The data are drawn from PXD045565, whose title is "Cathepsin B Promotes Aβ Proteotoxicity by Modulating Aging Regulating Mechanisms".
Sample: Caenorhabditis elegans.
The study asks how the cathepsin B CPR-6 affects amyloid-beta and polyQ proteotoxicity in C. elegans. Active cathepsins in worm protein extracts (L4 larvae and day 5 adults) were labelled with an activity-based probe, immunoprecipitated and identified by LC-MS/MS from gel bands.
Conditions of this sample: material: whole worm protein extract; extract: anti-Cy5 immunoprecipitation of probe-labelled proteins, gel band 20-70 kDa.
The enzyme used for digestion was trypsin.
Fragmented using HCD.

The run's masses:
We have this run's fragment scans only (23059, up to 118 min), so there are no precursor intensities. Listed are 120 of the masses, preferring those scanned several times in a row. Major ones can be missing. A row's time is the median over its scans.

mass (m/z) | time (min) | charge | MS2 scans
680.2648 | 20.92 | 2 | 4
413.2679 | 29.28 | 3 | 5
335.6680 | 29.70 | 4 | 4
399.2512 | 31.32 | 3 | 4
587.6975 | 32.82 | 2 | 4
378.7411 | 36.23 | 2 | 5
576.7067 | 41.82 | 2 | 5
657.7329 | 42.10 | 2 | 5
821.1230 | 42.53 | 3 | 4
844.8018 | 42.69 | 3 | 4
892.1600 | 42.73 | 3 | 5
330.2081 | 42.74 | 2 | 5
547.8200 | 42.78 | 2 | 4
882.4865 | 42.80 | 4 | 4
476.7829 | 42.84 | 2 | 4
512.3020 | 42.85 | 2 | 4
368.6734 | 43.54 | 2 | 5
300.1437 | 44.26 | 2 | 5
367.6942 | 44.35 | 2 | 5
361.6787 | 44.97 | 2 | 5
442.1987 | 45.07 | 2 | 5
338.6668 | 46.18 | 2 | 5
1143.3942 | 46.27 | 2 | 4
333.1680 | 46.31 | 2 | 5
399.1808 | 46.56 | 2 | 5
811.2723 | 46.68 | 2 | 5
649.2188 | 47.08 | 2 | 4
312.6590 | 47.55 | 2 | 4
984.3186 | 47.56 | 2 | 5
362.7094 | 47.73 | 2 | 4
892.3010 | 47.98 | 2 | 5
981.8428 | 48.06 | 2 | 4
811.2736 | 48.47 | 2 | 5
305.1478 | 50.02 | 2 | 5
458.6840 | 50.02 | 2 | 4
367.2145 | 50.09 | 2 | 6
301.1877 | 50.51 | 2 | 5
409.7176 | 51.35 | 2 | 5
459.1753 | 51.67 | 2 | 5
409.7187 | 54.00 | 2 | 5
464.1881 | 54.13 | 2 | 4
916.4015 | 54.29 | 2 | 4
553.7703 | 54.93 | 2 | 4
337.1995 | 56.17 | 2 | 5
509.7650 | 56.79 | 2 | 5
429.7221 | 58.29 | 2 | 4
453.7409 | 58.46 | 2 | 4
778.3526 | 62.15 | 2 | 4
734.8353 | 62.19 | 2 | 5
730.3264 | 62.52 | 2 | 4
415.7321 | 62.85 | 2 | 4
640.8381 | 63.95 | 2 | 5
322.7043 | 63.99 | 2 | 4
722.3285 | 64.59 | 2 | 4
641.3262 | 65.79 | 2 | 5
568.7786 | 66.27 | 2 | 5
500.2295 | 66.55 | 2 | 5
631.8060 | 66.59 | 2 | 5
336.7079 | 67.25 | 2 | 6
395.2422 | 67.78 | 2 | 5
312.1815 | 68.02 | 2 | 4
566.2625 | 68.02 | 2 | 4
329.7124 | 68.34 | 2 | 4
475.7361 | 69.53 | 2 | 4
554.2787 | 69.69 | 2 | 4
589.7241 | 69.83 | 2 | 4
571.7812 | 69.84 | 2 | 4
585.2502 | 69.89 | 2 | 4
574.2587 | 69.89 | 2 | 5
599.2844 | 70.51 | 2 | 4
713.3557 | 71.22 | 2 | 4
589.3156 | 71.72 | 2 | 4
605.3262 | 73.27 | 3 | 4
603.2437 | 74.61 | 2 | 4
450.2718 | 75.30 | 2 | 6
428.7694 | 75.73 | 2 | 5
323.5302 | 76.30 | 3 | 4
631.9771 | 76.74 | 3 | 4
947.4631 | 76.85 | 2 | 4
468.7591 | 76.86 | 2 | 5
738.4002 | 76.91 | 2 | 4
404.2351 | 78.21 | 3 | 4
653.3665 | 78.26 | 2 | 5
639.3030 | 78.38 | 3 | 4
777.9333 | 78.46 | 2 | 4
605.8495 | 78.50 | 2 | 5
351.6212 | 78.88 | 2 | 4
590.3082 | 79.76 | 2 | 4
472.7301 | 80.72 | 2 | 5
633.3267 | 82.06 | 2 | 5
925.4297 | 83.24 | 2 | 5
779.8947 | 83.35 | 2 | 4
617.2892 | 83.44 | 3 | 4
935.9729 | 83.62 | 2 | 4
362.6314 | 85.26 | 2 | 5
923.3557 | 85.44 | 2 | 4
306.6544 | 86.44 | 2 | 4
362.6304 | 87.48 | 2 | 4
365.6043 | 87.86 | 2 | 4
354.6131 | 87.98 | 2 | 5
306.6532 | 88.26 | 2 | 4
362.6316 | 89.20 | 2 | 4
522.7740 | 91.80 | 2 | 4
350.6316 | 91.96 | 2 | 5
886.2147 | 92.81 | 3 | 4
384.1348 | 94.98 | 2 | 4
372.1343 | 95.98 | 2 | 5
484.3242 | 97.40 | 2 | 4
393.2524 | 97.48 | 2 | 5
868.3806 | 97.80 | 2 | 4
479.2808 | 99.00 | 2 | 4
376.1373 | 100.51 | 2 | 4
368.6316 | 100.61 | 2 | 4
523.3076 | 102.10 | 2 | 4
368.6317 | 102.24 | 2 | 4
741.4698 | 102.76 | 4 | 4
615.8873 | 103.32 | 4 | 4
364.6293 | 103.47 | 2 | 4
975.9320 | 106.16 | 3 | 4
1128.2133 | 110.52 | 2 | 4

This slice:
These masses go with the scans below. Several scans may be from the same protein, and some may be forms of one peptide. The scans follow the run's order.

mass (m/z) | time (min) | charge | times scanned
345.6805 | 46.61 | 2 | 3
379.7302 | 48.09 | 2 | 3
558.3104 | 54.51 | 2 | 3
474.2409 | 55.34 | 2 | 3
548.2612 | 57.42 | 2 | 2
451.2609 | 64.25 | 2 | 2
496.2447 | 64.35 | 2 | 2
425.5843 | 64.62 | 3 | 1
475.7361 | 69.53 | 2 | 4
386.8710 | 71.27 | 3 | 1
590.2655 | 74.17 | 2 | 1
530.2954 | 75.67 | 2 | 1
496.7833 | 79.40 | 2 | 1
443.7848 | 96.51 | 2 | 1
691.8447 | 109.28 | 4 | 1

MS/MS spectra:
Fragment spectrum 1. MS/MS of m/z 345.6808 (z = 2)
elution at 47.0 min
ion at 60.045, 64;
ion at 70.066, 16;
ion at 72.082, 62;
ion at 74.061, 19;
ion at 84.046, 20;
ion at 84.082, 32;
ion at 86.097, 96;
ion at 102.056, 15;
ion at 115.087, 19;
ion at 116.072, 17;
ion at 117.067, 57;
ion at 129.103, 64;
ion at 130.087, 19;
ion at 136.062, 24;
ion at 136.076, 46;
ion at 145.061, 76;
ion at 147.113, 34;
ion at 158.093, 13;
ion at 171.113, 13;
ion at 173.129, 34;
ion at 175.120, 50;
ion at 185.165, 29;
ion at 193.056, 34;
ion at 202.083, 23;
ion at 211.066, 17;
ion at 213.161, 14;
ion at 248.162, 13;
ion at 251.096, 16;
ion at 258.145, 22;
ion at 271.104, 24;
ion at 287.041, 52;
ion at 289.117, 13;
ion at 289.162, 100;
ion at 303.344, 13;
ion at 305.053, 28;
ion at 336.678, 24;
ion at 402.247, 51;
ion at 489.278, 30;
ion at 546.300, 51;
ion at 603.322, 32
Assigned peaks: {"60.045": "a1", "86.097": "imm. L/I", "117.067": "a2", "145.061": "b2", "158.093": "y1-NH3", "171.113": "int IG", "175.120": "y1", "202.083": "b3", "258.145": "int GSI", "271.104": "b4-H2O", "289.117": "b4", "289.162": "y3", "336.678": "precursor-H2O 2+", "402.247": "y4", "489.278": "y5", "546.300": "y6", "603.322": "y7"}
Proposed peptide: SGGSIGGR (high, 99%)

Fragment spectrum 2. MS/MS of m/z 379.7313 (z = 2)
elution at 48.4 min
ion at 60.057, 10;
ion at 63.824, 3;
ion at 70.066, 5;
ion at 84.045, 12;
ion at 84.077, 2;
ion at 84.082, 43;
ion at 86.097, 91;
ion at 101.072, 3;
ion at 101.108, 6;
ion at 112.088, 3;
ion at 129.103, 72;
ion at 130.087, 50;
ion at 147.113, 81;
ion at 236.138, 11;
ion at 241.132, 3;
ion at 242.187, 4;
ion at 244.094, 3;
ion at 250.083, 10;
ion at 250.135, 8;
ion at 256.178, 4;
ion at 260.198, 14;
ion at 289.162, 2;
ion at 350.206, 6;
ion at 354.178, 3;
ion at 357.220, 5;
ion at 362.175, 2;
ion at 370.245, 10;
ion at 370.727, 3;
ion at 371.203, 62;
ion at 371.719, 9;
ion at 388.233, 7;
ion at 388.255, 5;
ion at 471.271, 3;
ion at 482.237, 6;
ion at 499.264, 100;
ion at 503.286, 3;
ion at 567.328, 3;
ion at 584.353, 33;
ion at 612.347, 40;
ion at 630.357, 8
Assigned peaks: nothing assigned
Proposed peptide: unassigned

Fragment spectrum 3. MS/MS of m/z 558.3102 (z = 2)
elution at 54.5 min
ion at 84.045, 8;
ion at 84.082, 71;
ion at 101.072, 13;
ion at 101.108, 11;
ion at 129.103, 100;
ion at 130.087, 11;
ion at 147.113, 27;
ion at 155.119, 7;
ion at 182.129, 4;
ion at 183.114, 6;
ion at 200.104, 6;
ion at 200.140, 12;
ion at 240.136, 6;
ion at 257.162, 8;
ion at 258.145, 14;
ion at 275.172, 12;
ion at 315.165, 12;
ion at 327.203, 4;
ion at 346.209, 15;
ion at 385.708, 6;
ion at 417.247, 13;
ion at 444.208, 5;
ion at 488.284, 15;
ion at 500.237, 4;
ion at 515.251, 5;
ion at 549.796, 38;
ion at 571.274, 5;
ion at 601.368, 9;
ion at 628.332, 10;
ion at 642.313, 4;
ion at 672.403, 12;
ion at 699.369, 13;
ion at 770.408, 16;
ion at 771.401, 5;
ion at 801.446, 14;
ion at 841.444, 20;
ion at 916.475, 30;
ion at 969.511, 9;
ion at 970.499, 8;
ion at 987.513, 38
Assigned peaks: {"84.045": "imm. E-H2O", "84.082": "imm. K-NH3", "101.072": "imm. Q", "101.108": "a1", "129.103": "y1-H2O", "130.087": "y1-NH3", "147.113": "y1", "182.129": "b2-H2O", "183.114": "b2-NH3", "200.104": "int AQ", "200.140": "b2", "257.162": "y2-H2O", "258.145": "y2-NH3", "275.172": "y2", "346.209": "y3", "385.708": "b7 2+", "417.247": "y4", "500.237": "int QEEL", "549.796": "precursor-NH3 2+", "699.369": "b6", "770.408": "b7", "841.444": "b8", "916.475": "y8", "969.511": "b9", "987.513": "y9"}
Proposed peptide: KAQEELAAQK (high, 99%)

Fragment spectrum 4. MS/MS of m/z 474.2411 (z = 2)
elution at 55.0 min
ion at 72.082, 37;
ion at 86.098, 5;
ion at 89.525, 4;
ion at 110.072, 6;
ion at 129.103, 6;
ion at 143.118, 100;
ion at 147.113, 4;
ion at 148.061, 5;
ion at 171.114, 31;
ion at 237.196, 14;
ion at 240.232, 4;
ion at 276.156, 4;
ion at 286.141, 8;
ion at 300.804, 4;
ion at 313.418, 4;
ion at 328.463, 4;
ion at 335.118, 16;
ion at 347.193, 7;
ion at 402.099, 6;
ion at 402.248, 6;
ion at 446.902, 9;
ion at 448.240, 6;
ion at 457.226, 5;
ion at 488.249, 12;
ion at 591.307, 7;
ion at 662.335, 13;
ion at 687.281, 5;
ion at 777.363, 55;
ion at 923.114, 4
Assigned peaks: {"72.082": "imm. V", "129.103": "y1-H2O", "143.118": "a2", "147.113": "y1", "171.114": "b2", "276.156": "y2", "286.141": "b3", "347.193": "y3", "448.240": "y4", "591.307": "y5", "662.335": "y6", "777.363": "y7"}
Proposed peptide: AVDAE[Methyl]TAEK (fairly high, 90%)

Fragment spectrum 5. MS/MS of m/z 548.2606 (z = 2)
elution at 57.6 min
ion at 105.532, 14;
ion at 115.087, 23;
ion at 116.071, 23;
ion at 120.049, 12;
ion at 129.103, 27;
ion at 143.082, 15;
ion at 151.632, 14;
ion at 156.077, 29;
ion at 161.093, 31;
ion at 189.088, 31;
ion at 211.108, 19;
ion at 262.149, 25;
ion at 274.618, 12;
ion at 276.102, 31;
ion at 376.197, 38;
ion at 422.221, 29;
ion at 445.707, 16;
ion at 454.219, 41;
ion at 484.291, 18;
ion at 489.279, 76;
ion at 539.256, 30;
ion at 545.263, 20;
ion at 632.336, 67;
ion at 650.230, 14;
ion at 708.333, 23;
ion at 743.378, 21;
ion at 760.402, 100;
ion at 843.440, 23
Assigned peaks: {"161.093": "a2", "189.088": "b2", "262.149": "y2", "276.102": "int M[Oxidation]Q", "376.197": "y3", "422.221": "y7-CH4SO 2+", "445.707": "y7-NH3 2+", "454.219": "y7 2+", "489.279": "y4", "539.256": "precursor-H2O 2+", "632.336": "y5", "743.378": "y6-NH3", "760.402": "y6"}
Proposed peptide: STM[Oxidation]QE[Methyl]LNSR (fairly high, 90%)

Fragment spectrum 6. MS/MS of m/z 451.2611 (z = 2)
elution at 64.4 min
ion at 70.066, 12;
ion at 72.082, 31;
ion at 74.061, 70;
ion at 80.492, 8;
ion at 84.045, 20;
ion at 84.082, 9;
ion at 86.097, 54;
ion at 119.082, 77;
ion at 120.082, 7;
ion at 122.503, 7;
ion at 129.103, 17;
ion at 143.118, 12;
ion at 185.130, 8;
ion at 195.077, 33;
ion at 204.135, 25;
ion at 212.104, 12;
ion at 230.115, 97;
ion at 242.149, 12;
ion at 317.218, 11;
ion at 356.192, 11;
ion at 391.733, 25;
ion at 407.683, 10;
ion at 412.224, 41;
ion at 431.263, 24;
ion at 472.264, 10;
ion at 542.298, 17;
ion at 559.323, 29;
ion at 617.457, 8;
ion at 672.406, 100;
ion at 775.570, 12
Assigned peaks: {"74.061": "a1", "84.045": "imm. Q-NH3", "84.082": "imm. K-NH3", "86.097": "imm. L/I", "129.103": "y1-H2O", "204.135": "y2", "212.104": "b2-H2O", "230.115": "b2", "242.149": "int QL", "317.218": "y3", "356.192": "int LQN", "431.263": "y4", "542.298": "y5-NH3", "559.323": "y5", "672.406": "y6"}
Proposed peptide: TQLQNLGK (high, 99%)

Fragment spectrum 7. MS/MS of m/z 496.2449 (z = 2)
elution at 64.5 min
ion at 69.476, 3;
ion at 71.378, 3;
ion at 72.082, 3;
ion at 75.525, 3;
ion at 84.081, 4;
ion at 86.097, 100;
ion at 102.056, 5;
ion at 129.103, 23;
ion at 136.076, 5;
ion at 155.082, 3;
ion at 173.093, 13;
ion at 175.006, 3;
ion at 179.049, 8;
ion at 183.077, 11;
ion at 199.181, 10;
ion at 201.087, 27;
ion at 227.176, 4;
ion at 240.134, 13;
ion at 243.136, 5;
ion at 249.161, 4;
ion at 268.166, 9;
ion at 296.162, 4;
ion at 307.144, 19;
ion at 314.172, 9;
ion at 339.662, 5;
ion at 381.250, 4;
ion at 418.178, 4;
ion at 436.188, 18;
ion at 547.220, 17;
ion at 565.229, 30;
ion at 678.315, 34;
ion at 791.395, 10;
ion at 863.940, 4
Assigned peaks: {"84.081": "imm. K-NH3", "86.097": "imm. L/I", "102.056": "a1", "173.093": "a2", "179.049": "y1", "183.077": "b2-H2O", "199.181": "int II-CO", "201.087": "b2", "227.176": "int II", "243.136": "int IE", "296.162": "b3-H2O", "307.144": "y2", "314.172": "b3", "339.662": "y5 2+", "418.178": "y3-H2O", "436.188": "y3", "547.220": "y4-H2O", "565.229": "y4", "678.315": "y5", "791.395": "y6"}
Proposed peptide: EAIIEEKC[Carbamidomethyl] (high, 99%)

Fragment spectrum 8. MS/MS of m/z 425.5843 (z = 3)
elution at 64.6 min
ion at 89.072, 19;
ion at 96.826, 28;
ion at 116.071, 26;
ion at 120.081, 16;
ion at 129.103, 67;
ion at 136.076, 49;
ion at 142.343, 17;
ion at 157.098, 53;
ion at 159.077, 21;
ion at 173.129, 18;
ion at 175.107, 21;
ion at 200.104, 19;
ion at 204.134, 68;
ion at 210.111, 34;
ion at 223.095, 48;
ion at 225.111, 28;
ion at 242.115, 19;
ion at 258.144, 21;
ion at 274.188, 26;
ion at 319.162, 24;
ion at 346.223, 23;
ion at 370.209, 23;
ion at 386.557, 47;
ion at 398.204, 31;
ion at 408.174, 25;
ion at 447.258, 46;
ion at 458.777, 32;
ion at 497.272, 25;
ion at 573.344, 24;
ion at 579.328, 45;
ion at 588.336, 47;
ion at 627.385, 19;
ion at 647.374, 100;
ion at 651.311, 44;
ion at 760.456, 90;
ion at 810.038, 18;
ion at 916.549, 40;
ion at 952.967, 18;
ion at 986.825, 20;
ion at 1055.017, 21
Assigned peaks: {"129.103": "a2", "157.098": "b2", "159.077": "int GT", "204.134": "y2", "258.144": "b3", "319.162": "y3", "398.204": "b5-H2O", "447.258": "y4", "458.777": "y9 2+", "497.272": "b6-H2O", "579.328": "y12-H2O 2+", "588.336": "y12 2+", "647.374": "y6", "760.456": "y7", "916.549": "y9"}
Proposed peptide: VGTTGVITVKDGK (high, 99%)

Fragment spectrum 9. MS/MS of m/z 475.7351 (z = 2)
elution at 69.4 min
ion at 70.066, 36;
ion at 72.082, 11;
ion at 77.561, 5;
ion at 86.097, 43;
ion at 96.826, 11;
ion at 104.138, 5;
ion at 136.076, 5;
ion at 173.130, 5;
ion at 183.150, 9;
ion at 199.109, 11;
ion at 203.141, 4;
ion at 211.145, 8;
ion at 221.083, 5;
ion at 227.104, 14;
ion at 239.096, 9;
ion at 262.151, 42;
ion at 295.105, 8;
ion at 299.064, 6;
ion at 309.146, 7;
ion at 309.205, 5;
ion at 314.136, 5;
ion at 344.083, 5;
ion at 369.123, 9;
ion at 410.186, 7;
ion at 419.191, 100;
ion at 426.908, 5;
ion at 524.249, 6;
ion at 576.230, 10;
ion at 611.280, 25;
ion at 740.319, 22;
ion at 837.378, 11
Assigned peaks: {"70.066": "imm. P", "86.097": "imm. L/I", "183.150": "a2", "199.109": "int PE-CO", "211.145": "b2", "227.104": "int PE", "262.151": "y2", "314.136": "int PES", "410.186": "y7-H2O 2+", "419.191": "y7 2+", "524.249": "y4", "576.230": "int PESFD", "611.280": "y5", "740.319": "y6", "837.378": "y7"}
Proposed peptide: IPESFDSR (high, 99%)

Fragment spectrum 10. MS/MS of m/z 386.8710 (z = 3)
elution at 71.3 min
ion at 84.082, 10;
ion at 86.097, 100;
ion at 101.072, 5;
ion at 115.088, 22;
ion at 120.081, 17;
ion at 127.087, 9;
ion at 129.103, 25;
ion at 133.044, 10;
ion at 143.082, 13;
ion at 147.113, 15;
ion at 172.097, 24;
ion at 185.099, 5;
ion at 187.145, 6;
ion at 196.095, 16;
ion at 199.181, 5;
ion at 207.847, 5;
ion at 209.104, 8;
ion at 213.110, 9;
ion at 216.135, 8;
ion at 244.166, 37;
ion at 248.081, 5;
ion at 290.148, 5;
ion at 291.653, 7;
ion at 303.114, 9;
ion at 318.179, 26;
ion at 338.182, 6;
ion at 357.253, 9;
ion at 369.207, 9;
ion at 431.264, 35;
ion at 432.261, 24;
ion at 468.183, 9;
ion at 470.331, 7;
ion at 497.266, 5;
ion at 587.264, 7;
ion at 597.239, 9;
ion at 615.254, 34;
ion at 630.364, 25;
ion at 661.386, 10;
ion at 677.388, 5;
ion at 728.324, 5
Assigned peaks: {"84.082": "imm. K-NH3", "86.097": "imm. L/I", "120.081": "imm. F", "129.103": "y1-H2O", "147.113": "y1", "209.104": "b2", "216.135": "y4 2+", "318.179": "y3", "431.264": "y4", "468.183": "b5", "597.239": "b6-H2O", "615.254": "b6"}
Proposed peptide: AHSGDFIIGNK (high, 99%)

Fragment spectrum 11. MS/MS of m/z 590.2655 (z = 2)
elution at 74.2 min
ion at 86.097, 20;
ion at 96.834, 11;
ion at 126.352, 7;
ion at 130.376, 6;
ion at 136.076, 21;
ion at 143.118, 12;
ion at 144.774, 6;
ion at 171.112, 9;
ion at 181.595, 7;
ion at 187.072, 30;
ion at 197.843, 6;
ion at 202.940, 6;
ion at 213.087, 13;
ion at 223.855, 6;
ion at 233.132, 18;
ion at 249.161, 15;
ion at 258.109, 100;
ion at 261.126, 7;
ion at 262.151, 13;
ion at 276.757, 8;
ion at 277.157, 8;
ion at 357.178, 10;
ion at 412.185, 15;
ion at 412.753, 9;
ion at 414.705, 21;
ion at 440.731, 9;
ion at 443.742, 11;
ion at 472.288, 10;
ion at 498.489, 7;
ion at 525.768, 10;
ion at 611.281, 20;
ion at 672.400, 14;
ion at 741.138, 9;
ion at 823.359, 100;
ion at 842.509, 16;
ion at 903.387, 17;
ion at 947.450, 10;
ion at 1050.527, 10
Assigned peaks: {"143.118": "int AV-CO", "171.112": "int AV", "187.072": "b2", "213.087": "int PD", "258.109": "b3", "262.151": "y2", "357.178": "b4", "412.185": "y7 2+", "611.281": "y5", "823.359": "y7"}
Proposed peptide: DAAVPDSFDSR (fairly high, 90%)

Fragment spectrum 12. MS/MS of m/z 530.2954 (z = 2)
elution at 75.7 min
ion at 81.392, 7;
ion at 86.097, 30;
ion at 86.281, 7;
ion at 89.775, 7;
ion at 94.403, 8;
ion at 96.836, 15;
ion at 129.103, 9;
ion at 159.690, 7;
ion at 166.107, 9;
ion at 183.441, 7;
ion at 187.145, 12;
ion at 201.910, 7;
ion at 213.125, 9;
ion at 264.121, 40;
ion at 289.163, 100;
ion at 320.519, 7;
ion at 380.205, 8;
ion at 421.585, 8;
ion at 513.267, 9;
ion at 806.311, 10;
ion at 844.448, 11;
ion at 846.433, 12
Assigned peaks: {"86.097": "imm. L/I", "289.163": "y2", "844.448": "y7"}
Proposed peptide: KSEIAELNR (low, 50%); another sequence or form (low, 50%)

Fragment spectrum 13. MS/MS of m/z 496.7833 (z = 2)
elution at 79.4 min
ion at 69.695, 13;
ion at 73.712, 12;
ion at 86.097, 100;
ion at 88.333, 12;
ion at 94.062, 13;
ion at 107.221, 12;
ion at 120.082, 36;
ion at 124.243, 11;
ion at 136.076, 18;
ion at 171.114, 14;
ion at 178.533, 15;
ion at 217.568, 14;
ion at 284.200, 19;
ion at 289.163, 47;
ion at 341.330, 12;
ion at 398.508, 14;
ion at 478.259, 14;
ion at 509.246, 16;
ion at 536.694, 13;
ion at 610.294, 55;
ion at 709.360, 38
Assigned peaks: {"86.097": "imm. L/I", "136.076": "imm. Y", "171.114": "b2", "284.200": "b3", "509.246": "y4", "610.294": "y5", "709.360": "y6"}
Proposed peptide: LGLVTYNGR (high, 99%)

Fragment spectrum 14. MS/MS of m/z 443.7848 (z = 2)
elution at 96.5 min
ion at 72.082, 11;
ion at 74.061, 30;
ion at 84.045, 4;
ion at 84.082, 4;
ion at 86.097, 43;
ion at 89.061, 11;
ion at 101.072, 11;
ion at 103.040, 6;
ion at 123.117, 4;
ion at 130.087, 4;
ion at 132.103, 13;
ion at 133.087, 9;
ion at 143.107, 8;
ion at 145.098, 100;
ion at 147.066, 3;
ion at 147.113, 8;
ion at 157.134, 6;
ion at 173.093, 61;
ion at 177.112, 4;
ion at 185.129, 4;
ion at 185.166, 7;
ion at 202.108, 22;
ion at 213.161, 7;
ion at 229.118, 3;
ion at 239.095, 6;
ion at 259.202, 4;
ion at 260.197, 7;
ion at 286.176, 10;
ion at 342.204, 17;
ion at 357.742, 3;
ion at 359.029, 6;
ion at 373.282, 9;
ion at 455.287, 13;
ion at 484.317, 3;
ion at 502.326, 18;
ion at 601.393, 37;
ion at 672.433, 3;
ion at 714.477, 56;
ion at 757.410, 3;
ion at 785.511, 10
Assigned peaks: {"74.061": "imm. T", "84.082": "imm. K-NH3", "86.097": "imm. L/I", "130.087": "y1-NH3", "145.098": "a2", "147.113": "y1", "173.093": "b2", "229.118": "int LD", "260.197": "y2", "286.176": "b3", "342.204": "int ILD", "357.742": "y6 2+", "373.282": "y3", "455.287": "int ILDI", "601.393": "y5", "714.477": "y6"}
Proposed peptide: ATILDILK (low, 45%); ATLLDILK (low, 45%)

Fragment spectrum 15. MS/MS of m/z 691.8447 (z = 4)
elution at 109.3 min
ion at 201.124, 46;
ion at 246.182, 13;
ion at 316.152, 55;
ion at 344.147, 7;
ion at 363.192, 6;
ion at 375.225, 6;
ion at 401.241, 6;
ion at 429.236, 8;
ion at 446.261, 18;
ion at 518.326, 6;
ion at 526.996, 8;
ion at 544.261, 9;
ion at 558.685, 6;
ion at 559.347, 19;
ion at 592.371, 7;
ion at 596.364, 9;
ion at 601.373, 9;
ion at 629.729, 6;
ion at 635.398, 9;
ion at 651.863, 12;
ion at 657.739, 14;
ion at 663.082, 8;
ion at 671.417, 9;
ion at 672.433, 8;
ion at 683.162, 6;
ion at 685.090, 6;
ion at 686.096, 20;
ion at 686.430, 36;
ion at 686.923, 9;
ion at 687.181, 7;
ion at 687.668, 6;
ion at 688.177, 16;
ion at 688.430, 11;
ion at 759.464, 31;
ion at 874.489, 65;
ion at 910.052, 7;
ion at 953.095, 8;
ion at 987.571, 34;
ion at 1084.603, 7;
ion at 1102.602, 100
Assigned peaks: {"201.124": "int LS", "246.182": "y2", "316.152": "int LDS", "344.147": "int DLD", "375.225": "y3", "429.236": "y4-NH3", "446.261": "y4", "559.347": "y5", "672.433": "y6", "759.464": "y7", "874.489": "y8", "987.571": "y9", "1102.602": "y10"}
Proposed peptide: SDTSVVLSM[Oxidation]DNNRNLDLDSIIAEVK (fairly high, 90%)

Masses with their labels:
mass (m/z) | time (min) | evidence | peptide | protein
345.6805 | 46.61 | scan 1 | SGGSIGGR | KRT1 of Homo sapiens (or a close relative), a contaminant
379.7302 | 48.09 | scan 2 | unknown | -
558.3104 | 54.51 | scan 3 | KAQEELAAQK | npp-9
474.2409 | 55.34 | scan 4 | AVDAE[Methyl]TAEK | spg of Streptococcus sp., a contaminant
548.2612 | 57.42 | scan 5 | STM[Oxidation]QE[Methyl]LNSR | KRT9 of Homo sapiens (or a close relative), a contaminant
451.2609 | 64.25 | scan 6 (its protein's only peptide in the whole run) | TQLQNLGK | alh-9 (rests on one peptide)
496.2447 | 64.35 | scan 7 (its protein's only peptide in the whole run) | EAIIEEKC[Carbamidomethyl] | tct-1 (rests on one peptide)
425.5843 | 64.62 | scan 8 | VGTTGVITVKDGK | hsp-60
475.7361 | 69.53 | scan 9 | IPESFDSR | cpr-6
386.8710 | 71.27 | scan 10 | AHSGDFIIGNK | gst-10
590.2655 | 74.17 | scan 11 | DAAVPDSFDSR | cpr-9
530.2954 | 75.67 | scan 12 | KSEIAELNR (only a guess) | -
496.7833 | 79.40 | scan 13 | LGLVTYNGR | clec-63
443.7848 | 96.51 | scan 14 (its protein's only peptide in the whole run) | ATILDILK (I or L uncertain) | Uncharacterized protein (Q21671) (rests on one peptide)
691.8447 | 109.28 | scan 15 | SDTSVVLSM[Oxidation]DNNRNLDLDSIIAEVK | KRT5 of Homo sapiens (or a close relative), a contaminant